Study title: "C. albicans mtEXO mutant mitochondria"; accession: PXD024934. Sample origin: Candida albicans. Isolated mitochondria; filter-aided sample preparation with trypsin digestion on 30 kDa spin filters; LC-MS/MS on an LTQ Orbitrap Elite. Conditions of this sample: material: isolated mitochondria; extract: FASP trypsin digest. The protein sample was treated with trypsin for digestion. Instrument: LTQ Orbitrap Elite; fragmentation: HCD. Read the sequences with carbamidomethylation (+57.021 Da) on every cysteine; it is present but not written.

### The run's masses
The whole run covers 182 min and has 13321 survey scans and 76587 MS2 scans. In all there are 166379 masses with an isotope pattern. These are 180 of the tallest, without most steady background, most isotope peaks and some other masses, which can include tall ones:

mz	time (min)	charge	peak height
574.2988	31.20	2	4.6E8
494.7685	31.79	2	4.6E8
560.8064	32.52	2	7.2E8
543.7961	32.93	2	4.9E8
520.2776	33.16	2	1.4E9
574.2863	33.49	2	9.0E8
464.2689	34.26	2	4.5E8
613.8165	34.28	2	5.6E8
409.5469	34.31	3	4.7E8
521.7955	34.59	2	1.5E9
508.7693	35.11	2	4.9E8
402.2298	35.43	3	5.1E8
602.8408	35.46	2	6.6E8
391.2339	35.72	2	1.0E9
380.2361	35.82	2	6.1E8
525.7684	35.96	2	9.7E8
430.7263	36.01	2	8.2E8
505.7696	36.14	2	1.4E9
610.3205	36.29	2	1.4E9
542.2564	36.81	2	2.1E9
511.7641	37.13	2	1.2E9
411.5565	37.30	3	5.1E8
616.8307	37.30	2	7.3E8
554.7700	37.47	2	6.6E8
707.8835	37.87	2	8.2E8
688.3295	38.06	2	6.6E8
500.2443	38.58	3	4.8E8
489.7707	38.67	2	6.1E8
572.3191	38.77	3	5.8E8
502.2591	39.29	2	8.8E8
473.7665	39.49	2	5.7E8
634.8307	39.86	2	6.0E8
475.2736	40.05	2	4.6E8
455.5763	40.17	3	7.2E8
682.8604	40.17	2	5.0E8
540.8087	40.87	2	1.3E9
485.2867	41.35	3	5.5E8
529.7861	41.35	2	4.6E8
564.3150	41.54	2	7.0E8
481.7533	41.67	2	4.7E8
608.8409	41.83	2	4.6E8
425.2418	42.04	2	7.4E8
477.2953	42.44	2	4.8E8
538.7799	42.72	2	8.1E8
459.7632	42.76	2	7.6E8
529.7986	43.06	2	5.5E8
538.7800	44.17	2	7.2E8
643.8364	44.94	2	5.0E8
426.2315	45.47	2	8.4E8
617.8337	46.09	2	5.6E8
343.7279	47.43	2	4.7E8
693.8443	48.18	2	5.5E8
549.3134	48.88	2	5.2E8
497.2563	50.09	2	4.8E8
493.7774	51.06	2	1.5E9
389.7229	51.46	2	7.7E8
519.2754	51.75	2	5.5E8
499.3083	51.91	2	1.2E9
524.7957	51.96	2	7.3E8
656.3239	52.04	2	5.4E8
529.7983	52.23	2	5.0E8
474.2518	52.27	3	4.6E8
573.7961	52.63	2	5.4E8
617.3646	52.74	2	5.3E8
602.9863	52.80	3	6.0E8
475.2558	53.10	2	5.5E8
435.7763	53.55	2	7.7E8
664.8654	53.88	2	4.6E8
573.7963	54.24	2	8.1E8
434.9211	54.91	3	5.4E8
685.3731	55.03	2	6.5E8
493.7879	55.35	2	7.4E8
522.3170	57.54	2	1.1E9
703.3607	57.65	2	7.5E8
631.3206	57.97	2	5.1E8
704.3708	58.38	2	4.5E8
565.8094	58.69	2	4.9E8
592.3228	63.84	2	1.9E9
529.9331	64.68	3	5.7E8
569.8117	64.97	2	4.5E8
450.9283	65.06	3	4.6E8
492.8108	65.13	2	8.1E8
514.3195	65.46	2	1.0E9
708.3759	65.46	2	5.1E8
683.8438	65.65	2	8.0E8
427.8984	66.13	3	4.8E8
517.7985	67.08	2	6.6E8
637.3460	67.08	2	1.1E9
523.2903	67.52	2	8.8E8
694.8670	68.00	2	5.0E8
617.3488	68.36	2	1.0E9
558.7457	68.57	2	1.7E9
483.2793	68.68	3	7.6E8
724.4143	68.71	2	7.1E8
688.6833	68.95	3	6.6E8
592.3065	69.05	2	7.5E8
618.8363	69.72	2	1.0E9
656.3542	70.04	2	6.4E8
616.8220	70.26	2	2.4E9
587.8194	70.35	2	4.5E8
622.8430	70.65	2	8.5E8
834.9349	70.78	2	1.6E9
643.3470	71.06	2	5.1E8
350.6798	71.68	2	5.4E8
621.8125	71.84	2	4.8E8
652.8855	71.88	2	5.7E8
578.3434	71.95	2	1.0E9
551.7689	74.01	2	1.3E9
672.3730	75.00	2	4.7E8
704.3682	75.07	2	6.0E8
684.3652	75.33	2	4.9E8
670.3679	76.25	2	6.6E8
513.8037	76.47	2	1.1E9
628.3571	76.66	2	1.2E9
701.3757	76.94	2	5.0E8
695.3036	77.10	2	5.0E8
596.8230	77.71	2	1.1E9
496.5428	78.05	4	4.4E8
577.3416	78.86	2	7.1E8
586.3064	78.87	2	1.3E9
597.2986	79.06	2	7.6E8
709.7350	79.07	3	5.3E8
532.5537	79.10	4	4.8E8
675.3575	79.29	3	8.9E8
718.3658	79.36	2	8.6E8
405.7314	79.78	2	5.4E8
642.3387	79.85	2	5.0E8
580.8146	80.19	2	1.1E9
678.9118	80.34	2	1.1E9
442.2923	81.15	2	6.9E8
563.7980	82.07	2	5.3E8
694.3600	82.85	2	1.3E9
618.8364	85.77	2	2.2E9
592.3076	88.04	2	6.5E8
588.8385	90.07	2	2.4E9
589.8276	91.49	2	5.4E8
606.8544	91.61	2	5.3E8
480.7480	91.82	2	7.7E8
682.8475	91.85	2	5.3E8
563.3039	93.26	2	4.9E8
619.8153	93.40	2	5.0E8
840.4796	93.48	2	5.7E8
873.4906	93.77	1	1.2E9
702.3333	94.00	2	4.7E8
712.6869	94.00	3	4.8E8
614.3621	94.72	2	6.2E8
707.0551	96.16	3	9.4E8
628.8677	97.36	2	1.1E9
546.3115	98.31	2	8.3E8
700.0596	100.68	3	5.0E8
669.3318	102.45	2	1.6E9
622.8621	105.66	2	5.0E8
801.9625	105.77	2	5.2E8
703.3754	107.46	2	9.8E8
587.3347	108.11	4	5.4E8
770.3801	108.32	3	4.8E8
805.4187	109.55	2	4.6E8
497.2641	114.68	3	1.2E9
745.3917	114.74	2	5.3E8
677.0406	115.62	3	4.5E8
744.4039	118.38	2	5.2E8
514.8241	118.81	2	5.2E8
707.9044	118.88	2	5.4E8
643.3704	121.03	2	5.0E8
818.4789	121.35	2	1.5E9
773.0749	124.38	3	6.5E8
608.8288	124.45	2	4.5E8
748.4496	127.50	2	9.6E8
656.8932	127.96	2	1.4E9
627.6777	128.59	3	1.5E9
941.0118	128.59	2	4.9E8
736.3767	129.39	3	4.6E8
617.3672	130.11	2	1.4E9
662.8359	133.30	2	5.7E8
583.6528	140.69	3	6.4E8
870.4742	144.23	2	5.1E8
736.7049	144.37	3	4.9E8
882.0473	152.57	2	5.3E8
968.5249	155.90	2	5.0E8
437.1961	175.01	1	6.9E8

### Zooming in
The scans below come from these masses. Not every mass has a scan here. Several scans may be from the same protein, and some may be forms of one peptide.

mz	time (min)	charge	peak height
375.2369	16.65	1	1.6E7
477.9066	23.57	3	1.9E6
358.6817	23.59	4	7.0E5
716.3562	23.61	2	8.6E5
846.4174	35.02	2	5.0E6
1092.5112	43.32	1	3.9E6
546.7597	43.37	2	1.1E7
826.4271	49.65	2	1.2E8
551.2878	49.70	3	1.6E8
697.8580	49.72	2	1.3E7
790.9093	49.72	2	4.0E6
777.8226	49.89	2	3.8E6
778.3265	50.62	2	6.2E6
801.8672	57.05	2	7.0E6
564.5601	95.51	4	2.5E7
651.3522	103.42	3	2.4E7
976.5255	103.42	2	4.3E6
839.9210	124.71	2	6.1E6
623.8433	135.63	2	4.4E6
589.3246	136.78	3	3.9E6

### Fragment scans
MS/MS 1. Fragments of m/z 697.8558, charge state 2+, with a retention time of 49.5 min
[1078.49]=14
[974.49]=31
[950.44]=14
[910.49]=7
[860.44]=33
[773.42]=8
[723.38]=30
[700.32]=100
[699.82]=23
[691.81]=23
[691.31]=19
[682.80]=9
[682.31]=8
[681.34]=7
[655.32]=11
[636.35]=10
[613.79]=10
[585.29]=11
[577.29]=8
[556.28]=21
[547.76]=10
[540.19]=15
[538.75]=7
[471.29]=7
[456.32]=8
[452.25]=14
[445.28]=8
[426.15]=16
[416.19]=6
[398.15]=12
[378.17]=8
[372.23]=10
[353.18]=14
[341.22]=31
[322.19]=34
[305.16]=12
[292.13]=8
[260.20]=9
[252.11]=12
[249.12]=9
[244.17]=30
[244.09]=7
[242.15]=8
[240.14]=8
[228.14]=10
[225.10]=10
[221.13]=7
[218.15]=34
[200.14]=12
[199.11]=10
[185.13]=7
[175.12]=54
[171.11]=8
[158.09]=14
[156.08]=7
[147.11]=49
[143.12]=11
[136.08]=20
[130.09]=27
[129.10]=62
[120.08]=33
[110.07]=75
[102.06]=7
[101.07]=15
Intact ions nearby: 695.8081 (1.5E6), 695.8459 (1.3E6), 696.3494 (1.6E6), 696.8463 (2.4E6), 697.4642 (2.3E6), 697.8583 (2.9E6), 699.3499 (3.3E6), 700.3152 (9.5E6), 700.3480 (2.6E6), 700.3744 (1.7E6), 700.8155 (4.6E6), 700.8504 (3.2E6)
Annotation: 101.07 -> a2; 102.06 -> immonium E; 110.07 -> immonium H; 129.10 -> y1-H2O; 130.09 -> y1-NH3; 147.11 -> y1; 200.14 -> y2-H2O; 218.15 -> y2; 242.15 -> b3; 445.28 -> y4; 577.29 -> y10²⁺; 773.42 -> y7; 910.49 -> y8; 950.44 -> b9; 1078.49 -> b10
Possible peptides:
* AGLNEHNVDQVAK (0.99)
Protein: Aspartate aminotransferase (AAT21, Q59N40)

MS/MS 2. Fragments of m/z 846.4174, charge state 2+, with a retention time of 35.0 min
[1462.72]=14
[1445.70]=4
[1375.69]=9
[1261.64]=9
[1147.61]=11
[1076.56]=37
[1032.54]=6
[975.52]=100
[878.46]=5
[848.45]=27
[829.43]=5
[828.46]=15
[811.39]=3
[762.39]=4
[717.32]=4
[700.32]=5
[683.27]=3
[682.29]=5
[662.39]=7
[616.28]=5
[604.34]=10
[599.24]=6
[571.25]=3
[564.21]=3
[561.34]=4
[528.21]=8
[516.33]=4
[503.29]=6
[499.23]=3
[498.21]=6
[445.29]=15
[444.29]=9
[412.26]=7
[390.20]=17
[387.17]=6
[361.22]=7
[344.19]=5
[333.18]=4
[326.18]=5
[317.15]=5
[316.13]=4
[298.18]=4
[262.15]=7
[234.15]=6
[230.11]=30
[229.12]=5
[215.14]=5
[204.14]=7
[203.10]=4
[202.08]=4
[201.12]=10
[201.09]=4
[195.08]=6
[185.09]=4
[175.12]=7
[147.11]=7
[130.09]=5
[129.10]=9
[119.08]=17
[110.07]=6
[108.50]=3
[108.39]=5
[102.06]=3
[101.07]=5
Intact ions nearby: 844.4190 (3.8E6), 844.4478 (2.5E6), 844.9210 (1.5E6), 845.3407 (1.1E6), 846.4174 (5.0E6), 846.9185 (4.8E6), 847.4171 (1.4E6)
Annotation: 101.07 -> immonium Q; 102.06 -> immonium E; 175.12 -> y1; 185.09 -> PS internal; 201.12 -> TV internal; 202.08 -> SN internal; 203.10 -> TT internal; 230.11 -> b2; 262.15 -> y2; 316.13 -> SNN internal; 317.15 -> b3; 361.22 -> y3; 387.17 -> SNNA internal; 528.21 -> b5-NH3; 561.34 -> y5; 599.24 -> b6-NH3; 616.28 -> b6; 662.39 -> y6; 717.32 -> b7; 878.46 -> y8; 975.52 -> y9; 1076.56 -> y10; 1147.61 -> y11; 1261.64 -> y12; 1375.69 -> y13; 1445.70 -> y14-NH3; 1462.72 -> y14
Possible peptides:
* TQSNNATPSETTVVSR (0.99)
Protein: RNA cytidine acetyltransferase (NAT10, Q5A6P2)

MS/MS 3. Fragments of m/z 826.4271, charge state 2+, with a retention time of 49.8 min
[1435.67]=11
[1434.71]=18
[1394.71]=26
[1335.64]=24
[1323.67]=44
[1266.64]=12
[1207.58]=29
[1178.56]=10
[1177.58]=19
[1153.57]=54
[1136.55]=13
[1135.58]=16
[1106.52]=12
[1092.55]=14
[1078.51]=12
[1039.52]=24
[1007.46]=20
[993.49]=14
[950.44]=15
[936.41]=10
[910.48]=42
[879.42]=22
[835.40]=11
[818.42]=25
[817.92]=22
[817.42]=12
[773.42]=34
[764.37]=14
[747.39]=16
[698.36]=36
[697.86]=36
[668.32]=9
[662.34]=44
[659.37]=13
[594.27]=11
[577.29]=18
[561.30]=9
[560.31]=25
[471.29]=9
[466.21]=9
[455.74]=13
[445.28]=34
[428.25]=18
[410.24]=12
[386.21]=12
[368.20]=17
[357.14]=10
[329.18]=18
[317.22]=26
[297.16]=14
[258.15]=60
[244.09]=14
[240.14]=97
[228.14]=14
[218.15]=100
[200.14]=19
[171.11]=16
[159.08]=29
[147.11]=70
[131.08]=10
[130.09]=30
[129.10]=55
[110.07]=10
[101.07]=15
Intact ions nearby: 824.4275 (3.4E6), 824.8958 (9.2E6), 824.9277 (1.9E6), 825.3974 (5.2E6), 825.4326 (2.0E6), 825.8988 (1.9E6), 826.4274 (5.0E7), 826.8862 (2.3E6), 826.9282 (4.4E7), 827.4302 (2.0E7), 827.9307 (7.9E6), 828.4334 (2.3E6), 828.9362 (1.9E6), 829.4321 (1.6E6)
Against scan 1, the neutral mass is about 257.14 Da heavier. Shared peaks include scan 1's y1, y2, y4, y7 and y8. Moved by the same mass: that scan's b9 to 1207.58 (b12 here), b10 to 1335.64 (b13 here).
Annotation: 101.07 -> immonium Q; 110.07 -> immonium H; 129.10 -> y1-H2O; 130.09 -> y1-NH3; 131.08 -> a2; 147.11 -> y1; 159.08 -> b2; 171.11 -> VA internal; 200.14 -> y2-H2O; 218.15 -> y2; 228.14 -> LN internal; 240.14 -> b3-H2O; 244.09 -> NE internal; 258.15 -> b3; 317.22 -> y3; 329.18 -> b4; 368.20 -> b5-H2O; 386.21 -> b5; 428.25 -> y4-NH3; 445.28 -> y4; 455.74 -> y8²⁺; 466.21 -> HNVD internal; 560.31 -> y5; 659.37 -> y6; 662.34 -> y12²⁺; 668.32 -> b13²⁺; 697.86 -> y13²⁺; 698.36 -> y13²⁺ iso1; 747.39 -> y14²⁺; 773.42 -> y7; 817.42 -> prec-H2O²⁺; 817.92 -> prec-NH3²⁺; 910.48 -> y8; 993.49 -> b10; 1039.52 -> y9; 1092.55 -> b11; 1153.57 -> y10; 1207.58 -> b12; 1266.64 -> y11; 1323.67 -> y12; 1335.64 -> b13; 1394.71 -> y13; 1434.71 -> b14
Possible peptides:
* ASVAGLNEHNVDQVAK (0.99)
Protein: Aspartate aminotransferase (AAT21, Q59N40)

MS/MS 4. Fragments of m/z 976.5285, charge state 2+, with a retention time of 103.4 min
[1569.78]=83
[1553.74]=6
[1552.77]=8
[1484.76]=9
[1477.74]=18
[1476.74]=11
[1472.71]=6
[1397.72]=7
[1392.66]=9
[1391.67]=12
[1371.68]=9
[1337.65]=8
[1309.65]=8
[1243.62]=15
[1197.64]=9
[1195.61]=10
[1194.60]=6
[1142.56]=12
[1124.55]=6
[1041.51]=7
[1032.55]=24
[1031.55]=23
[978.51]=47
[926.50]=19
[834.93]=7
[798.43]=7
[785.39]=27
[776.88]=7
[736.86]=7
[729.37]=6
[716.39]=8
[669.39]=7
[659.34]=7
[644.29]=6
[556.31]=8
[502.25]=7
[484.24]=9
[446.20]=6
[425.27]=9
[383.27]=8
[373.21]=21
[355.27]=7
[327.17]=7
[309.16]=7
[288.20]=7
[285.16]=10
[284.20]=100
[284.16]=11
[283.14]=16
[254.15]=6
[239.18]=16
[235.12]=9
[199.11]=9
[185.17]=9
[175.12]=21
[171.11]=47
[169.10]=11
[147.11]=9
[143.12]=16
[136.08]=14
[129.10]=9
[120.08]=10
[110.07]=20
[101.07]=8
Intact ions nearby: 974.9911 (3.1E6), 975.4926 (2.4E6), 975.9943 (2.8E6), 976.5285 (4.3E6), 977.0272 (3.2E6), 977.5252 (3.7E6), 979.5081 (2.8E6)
Annotation: 101.07 -> immonium Q; 110.07 -> immonium H; 143.12 -> a2; 171.11 -> b2; 175.12 -> y1; 199.11 -> PT internal; 284.20 -> b3; 288.20 -> y2; 309.16 -> PTQ-H2O internal; 327.17 -> PTQ internal; 355.27 -> a4; 383.27 -> b4; 425.27 -> y3; 556.31 -> y4; 644.29 -> PTQTTD internal; 669.39 -> y5; 736.86 -> y12²⁺; 776.88 -> y13-NH3²⁺; 785.39 -> y13²⁺; 798.43 -> y6; 834.93 -> y14²⁺; 926.50 -> y7; 1041.51 -> y8; 1124.55 -> y9-H2O; 1142.56 -> y9; 1243.62 -> y10; 1371.68 -> y11; 1472.71 -> y12; 1552.77 -> y13-NH3; 1569.78 -> y13
Possible peptides:
* GLLVPTQTTDQELMHLR (0.90)
Protein: Eukaryotic translation initiation factor 6 (TIF6, Q59L13)
Probably mixed in: STLGNPANYPFATIEPEK, charge 2, m/z 974.99; its peaks: 147.11 -> y1; 373.21 -> y3; 502.25 -> y4; 716.39 -> y6; 1031.55 -> y9; 1476.74 -> y13

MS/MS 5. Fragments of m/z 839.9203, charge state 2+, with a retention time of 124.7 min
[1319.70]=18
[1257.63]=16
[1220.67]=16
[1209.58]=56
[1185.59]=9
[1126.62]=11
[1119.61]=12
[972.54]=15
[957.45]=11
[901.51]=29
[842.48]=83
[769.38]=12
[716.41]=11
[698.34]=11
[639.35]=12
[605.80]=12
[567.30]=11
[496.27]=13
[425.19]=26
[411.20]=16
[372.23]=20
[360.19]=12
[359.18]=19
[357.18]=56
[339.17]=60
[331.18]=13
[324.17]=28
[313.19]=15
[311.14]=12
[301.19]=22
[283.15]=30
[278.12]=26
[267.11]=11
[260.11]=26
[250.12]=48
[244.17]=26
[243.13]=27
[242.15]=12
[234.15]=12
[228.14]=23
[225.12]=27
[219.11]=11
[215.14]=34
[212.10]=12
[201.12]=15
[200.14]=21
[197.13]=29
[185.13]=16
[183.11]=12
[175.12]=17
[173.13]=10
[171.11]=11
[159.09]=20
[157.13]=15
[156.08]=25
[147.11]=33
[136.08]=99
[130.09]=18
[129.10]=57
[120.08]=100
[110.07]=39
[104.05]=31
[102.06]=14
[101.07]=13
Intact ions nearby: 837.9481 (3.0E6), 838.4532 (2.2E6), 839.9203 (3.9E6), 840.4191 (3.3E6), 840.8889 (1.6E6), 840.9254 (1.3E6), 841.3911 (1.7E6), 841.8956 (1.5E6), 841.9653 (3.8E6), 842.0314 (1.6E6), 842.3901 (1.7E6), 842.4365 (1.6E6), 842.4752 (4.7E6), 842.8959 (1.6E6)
Annotation: 101.07 -> immonium Q; 102.06 -> a1; 104.05 -> immonium M; 120.08 -> immonium F; 129.10 -> y1-H2O; 130.09 -> y1-NH3; 147.11 -> y1; 200.14 -> y2-H2O; 201.12 -> y2-NH3; 215.14 -> a2; 225.12 -> b2-H2O; 243.13 -> b2; 339.17 -> b3-H2O; 357.18 -> b3; 496.27 -> y4; 567.30 -> y5; 698.34 -> y6; 769.38 -> y7; 1209.58 -> y11
Possible peptides:
* ELNLPTNQAMAMFAK (0.99)
Protein: RNA cytidine acetyltransferase (NAT10, Q5A6P2)

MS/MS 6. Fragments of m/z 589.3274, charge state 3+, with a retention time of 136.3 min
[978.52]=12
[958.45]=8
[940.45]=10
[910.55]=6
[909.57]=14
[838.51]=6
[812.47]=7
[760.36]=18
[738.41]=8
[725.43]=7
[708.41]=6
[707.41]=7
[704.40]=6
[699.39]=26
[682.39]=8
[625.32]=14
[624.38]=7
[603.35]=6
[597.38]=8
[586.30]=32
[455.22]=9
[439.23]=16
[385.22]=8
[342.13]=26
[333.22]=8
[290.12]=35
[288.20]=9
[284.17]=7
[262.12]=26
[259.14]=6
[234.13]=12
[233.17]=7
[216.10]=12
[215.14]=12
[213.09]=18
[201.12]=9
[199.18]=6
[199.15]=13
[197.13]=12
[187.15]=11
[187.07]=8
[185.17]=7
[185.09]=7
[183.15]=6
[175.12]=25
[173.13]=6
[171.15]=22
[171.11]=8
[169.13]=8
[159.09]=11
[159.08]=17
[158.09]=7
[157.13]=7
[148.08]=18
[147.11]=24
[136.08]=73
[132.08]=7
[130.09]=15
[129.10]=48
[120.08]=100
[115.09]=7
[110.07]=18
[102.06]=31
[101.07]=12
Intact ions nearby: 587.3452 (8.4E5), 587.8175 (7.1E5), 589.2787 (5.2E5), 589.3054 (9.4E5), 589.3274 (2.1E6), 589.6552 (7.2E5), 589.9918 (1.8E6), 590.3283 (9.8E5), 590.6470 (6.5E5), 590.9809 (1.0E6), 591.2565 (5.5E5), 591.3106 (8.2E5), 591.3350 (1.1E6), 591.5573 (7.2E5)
Annotation: no assignments
Possible peptides: none found

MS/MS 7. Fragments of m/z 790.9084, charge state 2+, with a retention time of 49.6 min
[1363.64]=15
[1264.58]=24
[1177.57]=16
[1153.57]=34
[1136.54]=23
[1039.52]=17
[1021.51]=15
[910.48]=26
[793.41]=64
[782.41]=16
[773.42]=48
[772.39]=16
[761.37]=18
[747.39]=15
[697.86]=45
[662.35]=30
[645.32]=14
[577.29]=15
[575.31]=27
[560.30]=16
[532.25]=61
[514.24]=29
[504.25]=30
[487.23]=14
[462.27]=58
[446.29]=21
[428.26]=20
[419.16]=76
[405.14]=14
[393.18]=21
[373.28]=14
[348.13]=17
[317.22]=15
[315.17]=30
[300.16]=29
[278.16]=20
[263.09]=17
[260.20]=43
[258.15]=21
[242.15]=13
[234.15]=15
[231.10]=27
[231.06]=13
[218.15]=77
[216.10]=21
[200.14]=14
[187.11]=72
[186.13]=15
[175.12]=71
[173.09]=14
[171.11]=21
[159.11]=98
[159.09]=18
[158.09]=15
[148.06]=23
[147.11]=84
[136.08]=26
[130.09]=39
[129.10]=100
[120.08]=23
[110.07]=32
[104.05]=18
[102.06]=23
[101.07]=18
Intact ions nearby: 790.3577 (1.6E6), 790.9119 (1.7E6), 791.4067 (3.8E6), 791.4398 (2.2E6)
Compared with scan 3, the neutral mass is about 71.04 Da lighter. The peaks in common include that scan's y5, y7, y8, y9, y10, y12²⁺, y13²⁺ and y14²⁺. Shifted by that mass: scan 3's b3 to 187.11 (b2 here), b4 to 258.15 (b3 here), b5 to 315.17 (b4 here), b11 to 1021.51 (b10 here), b12 to 1136.54 (b11 here).
Annotation: 101.07 -> immonium Q; 102.06 -> immonium E; 110.07 -> immonium H; 129.10 -> y1-H2O; 130.09 -> y1-NH3; 147.11 -> y1; 159.11 -> a2; 171.11 -> VA internal; 187.11 -> b2; 200.14 -> y2-H2O; 218.15 -> y2; 242.15 -> AGL internal; 258.15 -> b3; 315.17 -> b4; 317.22 -> y3; 428.26 -> b5; 560.30 -> y5; 577.29 -> y10²⁺; 662.35 -> y12²⁺; 697.86 -> y13²⁺; 747.39 -> y14²⁺; 773.42 -> y7; 782.41 -> prec-NH3²⁺; 910.48 -> y8; 1021.51 -> b10; 1039.52 -> y9; 1136.54 -> b11; 1153.57 -> y10; 1264.58 -> b12
Possible peptides:
* SVAGLNEHNVDQVAK (0.99)
Protein: Aspartate aminotransferase (AAT21, Q59N40)

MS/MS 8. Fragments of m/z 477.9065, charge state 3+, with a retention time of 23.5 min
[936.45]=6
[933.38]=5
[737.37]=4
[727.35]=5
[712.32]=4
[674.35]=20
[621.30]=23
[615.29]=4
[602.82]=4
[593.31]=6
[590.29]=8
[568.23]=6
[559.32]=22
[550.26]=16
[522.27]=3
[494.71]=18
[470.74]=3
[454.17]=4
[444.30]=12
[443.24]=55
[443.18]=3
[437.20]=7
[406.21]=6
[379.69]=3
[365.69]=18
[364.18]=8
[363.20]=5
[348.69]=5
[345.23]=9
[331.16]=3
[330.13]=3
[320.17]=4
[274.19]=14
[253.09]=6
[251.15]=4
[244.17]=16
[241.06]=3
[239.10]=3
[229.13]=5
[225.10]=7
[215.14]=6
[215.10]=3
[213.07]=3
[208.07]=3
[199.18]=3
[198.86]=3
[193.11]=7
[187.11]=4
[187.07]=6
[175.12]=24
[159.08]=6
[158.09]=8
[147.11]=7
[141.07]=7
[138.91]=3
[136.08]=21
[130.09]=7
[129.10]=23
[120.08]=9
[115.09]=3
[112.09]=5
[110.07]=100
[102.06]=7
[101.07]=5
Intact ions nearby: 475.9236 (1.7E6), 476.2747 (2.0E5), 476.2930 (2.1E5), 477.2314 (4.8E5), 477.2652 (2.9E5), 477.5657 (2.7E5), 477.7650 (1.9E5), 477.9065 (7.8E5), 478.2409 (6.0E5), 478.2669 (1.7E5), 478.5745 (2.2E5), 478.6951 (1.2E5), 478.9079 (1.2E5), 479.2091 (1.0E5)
Annotation: 102.06 -> immonium E; 110.07 -> immonium H; 112.09 -> immonium R-NH3; 136.08 -> immonium Y; 158.09 -> y1-NH3; 175.12 -> y1; 187.11 -> DV-CO internal; 215.10 -> DV internal; 225.10 -> HD-CO internal; 229.13 -> y2-NH3; 253.09 -> HD internal; 320.17 -> b2; 330.13 -> DDV internal; 345.23 -> y3; 379.69 -> b6²⁺; 406.21 -> y7²⁺; 437.20 -> b7²⁺; 444.30 -> y4; 494.71 -> b8²⁺; 522.27 -> a4; 550.26 -> b4; 559.32 -> y5; 593.31 -> a5; 621.30 -> b5; 674.35 -> y6
Possible peptides:
* YRTEAHDDVVAR (0.99)
Protein: RNA cytidine acetyltransferase (NAT10, Q5A6P2)

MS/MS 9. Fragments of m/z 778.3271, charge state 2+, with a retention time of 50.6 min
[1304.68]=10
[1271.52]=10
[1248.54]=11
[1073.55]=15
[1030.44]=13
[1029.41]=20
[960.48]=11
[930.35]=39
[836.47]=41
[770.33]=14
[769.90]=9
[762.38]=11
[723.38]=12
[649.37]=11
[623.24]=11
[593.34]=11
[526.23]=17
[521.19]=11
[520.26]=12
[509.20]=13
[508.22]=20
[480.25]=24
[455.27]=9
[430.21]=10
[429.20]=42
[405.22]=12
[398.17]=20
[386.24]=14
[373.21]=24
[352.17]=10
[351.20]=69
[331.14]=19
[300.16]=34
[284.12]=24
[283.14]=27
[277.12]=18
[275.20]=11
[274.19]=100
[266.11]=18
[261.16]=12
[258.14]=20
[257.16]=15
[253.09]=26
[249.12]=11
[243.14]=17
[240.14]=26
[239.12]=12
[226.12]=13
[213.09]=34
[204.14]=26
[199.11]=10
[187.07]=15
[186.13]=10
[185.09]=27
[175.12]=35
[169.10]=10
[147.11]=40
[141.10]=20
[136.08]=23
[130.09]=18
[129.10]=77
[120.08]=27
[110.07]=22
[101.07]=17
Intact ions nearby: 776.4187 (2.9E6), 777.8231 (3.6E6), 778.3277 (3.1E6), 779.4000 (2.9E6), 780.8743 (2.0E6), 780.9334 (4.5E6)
Annotation: 101.07 -> immonium Q; 120.08 -> immonium F; 129.10 -> y1-H2O; 130.09 -> y1-NH3; 147.11 -> y1; 185.09 -> a2; 213.09 -> b2; 261.16 -> y2; 266.11 -> b3-H2O; 283.14 -> PAN internal; 284.12 -> b3; 398.17 -> b4; 508.22 -> y4; 509.20 -> b5-NH3; 526.23 -> b5; 623.24 -> y5; 770.33 -> y6; 930.35 -> y7; 1029.41 -> y8; 1271.52 -> y10
Possible peptides:
* DPANQVCFDCSNK at M+1 (0.99)
Protein: ADP-ribosylation factor GTPase-activating protein (GLO3, Q5A7M1)

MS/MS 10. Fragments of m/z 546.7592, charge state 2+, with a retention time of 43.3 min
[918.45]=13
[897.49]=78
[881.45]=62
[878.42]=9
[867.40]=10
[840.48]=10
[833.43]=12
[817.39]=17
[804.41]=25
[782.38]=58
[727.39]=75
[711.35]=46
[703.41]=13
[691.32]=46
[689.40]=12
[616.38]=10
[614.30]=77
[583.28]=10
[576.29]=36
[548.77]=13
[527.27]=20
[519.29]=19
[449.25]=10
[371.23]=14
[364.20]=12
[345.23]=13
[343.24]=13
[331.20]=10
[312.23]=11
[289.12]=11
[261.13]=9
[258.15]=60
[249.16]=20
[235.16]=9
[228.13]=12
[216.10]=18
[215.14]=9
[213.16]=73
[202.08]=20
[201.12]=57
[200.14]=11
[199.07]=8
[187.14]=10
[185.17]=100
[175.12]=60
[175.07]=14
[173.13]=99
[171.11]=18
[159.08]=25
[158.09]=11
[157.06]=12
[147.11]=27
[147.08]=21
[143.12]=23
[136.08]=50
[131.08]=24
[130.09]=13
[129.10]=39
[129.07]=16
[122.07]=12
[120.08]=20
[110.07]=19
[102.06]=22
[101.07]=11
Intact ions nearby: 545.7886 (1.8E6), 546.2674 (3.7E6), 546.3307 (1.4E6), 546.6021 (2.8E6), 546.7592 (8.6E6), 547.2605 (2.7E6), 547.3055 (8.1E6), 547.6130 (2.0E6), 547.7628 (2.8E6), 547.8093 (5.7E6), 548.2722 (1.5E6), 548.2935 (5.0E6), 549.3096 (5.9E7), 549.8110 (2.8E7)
Annotation: 101.07 -> immonium Q; 147.08 -> a2; 157.06 -> b2-H2O; 158.09 -> y1-NH3; 175.07 -> b2; 175.12 -> y1; 289.12 -> b3; 576.29 -> y4; 691.32 -> y5; 804.41 -> y6; 918.45 -> y7
Possible peptides:
* SSNLDSWQR (0.90)
Protein: ADP-ribosylation factor GTPase-activating protein (GLO3, Q5A7M1)
Probably mixed in: VIVAGASAYSR, charge 2, m/z 547.31; its peaks: 213.16 -> b2; 312.23 -> b3; 711.35 -> y7; 782.38 -> y8; 881.45 -> y9

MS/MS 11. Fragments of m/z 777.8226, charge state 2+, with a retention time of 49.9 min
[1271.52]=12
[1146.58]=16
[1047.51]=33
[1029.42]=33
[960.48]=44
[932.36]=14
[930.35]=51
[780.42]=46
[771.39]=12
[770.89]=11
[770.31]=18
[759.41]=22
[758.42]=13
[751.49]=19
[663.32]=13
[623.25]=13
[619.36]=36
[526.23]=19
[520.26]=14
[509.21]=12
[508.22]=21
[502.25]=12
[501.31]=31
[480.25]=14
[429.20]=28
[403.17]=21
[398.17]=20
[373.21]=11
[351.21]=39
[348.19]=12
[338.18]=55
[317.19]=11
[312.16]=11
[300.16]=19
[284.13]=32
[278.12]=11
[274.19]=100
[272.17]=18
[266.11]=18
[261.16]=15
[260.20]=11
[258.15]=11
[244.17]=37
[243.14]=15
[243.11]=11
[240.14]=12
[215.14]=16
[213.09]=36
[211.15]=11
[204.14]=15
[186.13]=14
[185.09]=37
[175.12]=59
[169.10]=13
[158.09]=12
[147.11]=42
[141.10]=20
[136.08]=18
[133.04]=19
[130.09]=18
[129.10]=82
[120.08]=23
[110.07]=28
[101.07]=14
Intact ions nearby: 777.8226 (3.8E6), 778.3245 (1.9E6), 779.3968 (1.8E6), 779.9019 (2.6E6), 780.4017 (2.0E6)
Annotation: 101.07 -> immonium Q; 120.08 -> immonium F; 129.10 -> y1-H2O; 130.09 -> y1-NH3; 133.04 -> immonium C(cam); 147.11 -> y1; 185.09 -> a2; 213.09 -> b2; 261.16 -> y2; 266.11 -> b3-H2O; 284.13 -> b3; 348.19 -> y3; 398.17 -> b4; 508.22 -> y4; 526.23 -> b5; 623.25 -> y5; 930.35 -> y7; 1029.42 -> y8; 1271.52 -> y10
Possible peptides:
* DPANQVCFDCSNK (0.99)
Protein: ADP-ribosylation factor GTPase-activating protein (GLO3, Q5A7M1)

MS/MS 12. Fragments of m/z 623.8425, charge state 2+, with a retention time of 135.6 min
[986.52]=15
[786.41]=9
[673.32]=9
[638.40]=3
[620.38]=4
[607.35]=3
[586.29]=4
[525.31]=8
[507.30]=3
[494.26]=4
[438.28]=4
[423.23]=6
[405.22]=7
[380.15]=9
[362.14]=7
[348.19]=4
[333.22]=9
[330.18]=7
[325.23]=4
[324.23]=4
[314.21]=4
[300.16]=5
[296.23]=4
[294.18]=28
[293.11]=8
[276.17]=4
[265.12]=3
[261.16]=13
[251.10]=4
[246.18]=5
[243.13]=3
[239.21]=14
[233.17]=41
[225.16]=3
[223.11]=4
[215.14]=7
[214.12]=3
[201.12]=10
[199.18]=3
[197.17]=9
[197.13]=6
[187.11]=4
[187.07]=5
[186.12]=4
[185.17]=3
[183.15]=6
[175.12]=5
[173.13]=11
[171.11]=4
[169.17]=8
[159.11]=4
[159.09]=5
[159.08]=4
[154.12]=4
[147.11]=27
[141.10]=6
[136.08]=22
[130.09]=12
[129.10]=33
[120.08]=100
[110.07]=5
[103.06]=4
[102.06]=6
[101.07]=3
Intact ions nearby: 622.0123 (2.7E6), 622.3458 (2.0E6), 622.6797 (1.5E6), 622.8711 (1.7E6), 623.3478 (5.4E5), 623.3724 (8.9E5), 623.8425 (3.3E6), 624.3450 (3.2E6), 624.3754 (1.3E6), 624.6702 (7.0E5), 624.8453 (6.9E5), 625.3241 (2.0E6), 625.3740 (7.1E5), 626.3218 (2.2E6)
Annotation: 102.06 -> immonium E; 120.08 -> immonium F; 129.10 -> y1-H2O; 130.09 -> y1-NH3; 136.08 -> immonium Y; 147.11 -> y1; 173.13 -> LS-CO internal; 201.12 -> LS internal; 223.11 -> SY-CO internal; 233.17 -> a2; 251.10 -> SY internal; 261.16 -> b2; 265.12 -> YE-CO internal; 276.17 -> y2-H2O; 293.11 -> YE internal; 294.18 -> y2; 314.21 -> LSL internal; 330.18 -> b3-H2O; 348.19 -> b3; 362.14 -> SYE-H2O internal; 380.15 -> SYE internal; 405.22 -> y3-H2O; 423.23 -> y3; 586.29 -> y4; 673.32 -> y5; 786.41 -> y6; 986.52 -> y8
Possible peptides:
* FLSLLSYEFK (0.99)
Protein: RNA cytidine acetyltransferase (NAT10, Q5A6P2)

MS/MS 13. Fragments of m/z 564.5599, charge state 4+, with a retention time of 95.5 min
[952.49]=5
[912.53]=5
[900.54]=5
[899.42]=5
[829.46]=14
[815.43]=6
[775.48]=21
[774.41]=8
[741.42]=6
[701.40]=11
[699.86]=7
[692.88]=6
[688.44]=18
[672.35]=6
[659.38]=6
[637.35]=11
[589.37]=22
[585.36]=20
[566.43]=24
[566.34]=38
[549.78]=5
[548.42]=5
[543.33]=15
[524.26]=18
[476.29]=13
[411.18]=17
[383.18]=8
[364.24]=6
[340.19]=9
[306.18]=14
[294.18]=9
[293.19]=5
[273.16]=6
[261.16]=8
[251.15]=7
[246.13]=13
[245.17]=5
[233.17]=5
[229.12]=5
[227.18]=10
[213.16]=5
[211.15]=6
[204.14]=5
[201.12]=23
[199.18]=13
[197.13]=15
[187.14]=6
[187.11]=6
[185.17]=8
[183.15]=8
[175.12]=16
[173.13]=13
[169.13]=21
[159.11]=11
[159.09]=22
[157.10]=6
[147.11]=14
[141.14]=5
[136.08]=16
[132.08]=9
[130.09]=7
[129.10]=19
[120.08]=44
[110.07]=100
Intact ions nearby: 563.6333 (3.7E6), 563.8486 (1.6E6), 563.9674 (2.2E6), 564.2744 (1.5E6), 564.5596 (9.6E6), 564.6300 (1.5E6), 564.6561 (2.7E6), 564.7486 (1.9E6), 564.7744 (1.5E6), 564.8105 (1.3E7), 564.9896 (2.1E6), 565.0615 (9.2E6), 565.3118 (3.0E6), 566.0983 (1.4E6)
Annotation: no assignments
Possible peptides: no reliable match

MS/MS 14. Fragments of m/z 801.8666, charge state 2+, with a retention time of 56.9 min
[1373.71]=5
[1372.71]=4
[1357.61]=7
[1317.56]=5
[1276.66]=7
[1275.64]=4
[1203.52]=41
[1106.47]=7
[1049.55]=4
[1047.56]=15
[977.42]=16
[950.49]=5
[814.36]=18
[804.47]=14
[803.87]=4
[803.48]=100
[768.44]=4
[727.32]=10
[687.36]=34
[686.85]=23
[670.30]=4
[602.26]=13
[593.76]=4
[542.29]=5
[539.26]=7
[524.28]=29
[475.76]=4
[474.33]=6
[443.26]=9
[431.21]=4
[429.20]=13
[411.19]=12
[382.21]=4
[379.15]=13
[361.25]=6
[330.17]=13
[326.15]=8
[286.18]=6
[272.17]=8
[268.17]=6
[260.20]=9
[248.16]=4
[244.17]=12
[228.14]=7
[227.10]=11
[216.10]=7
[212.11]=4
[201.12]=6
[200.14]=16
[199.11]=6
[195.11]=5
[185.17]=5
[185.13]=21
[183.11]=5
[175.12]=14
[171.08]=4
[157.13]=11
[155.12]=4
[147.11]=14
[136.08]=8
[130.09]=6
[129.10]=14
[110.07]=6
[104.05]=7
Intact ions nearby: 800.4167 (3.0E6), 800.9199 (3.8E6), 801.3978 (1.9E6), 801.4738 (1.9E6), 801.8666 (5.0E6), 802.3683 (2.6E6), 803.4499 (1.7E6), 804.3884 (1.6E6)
Annotation: 104.05 -> immonium M; 136.08 -> immonium Y; 157.13 -> a2; 175.12 -> y1; 185.13 -> b2; 268.17 -> b3-H2O; 286.18 -> b3; 382.21 -> b4-H2O; 539.26 -> y5; 602.26 -> y11²⁺; 670.30 -> y6; 727.32 -> y7; 814.36 -> y8; 977.42 -> y9; 1106.47 -> y10; 1203.52 -> y11; 1317.56 -> y12
Possible peptides:
* IATNPEYSGMGYGSR (0.99)
Protein: RNA cytidine acetyltransferase (NAT10, Q5A6P2)

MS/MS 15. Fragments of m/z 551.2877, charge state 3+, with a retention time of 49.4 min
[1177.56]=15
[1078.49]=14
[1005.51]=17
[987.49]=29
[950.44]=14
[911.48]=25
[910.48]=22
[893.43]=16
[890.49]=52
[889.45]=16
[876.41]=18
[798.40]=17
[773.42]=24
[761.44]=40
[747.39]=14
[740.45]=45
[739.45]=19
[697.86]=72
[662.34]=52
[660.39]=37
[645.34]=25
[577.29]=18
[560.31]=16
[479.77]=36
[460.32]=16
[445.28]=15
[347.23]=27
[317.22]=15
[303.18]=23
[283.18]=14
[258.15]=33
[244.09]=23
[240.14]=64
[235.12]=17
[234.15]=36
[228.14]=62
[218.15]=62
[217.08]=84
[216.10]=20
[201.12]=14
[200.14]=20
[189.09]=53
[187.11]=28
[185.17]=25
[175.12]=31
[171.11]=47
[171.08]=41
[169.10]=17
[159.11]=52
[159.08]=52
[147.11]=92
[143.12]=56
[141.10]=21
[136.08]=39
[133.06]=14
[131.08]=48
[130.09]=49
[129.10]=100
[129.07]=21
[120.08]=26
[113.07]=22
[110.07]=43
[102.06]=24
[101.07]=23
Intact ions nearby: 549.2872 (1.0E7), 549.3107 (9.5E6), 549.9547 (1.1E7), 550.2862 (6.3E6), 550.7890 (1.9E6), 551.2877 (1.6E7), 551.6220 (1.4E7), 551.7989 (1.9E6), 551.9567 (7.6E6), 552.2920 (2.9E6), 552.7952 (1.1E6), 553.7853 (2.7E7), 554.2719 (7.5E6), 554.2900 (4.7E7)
Same neutral mass as scan 3, in a different charge state and at about the same time. Recurring here: scan 3's y2, y3, y4, y7, y8, y12²⁺, y13²⁺ and y14²⁺.
Annotation: 101.07 -> immonium Q; 102.06 -> immonium E; 110.07 -> immonium H; 129.10 -> y1-H2O; 130.09 -> y1-NH3; 131.08 -> a2; 147.11 -> y1; 159.08 -> b2; 159.11 -> y3²⁺; 200.14 -> y2-H2O; 201.12 -> y2-NH3; 218.15 -> y2; 228.14 -> VAG internal; 240.14 -> b3-H2O; 258.15 -> b3; 317.22 -> y3; 445.28 -> y4; 577.29 -> y10²⁺; 662.34 -> y12²⁺; 697.86 -> y13²⁺; 747.39 -> y14²⁺; 773.42 -> y7; 910.48 -> y8; 911.48 -> y8 iso1
Possible peptides:
* ASVAGLNEHNVDQVAK (0.99)
Protein: Aspartate aminotransferase (AAT21, Q59N40)

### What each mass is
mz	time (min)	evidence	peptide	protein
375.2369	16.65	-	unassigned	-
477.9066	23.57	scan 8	YRTEAHDDVVAR	NAT10
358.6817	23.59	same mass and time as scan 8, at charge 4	YRTEAHDDVVAR	NAT10
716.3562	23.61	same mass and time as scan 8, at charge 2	YRTEAHDDVVAR	NAT10
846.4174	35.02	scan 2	TQSNNATPSETTVVSR	NAT10
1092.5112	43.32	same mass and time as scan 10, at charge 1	SSNLDSWQR	GLO3
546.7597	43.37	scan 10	SSNLDSWQR	GLO3
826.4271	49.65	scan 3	ASVAGLNEHNVDQVAK	AAT21
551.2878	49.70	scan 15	ASVAGLNEHNVDQVAK	AAT21
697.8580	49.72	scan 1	AGLNEHNVDQVAK	AAT21
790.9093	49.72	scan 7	SVAGLNEHNVDQVAK	AAT21
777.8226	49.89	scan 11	DPANQVCFDCSNK	GLO3
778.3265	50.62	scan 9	DPANQVCFDCSNK at M+1	GLO3
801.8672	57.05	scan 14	IATNPEYSGMGYGSR	NAT10
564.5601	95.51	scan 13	unassigned	-
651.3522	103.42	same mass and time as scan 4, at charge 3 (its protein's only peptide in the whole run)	GLLVPTQTTDQELMHLR	TIF6 (rests on one peptide)
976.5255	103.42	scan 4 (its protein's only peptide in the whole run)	GLLVPTQTTDQELMHLR	TIF6 (rests on one peptide)
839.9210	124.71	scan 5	ELNLPTNQAMAMFAK	NAT10
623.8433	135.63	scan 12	FLSLLSYEFK	NAT10
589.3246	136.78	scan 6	unassigned	-

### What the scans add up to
- Scans 1, 3, 7 and 15: 3 peptides of Aspartate aminotransferase (AAT21, Q59N40). These scans cover residues 387-402 of its 416 residues.
- Scans 2, 5, 8, 12 and 14: 5 peptides of RNA cytidine acetyltransferase (NAT10, Q5A6P2). These scans cover residues 172-183, 432-447, 634-648, 780-789 and 892-906 of its 1042 residues.
- Scans 9, 10 and 11: 2 peptides of ADP-ribosylation factor GTPase-activating protein (GLO3, Q5A7M1). These scans cover residues 21-33 and 66-74 of its 451 residues.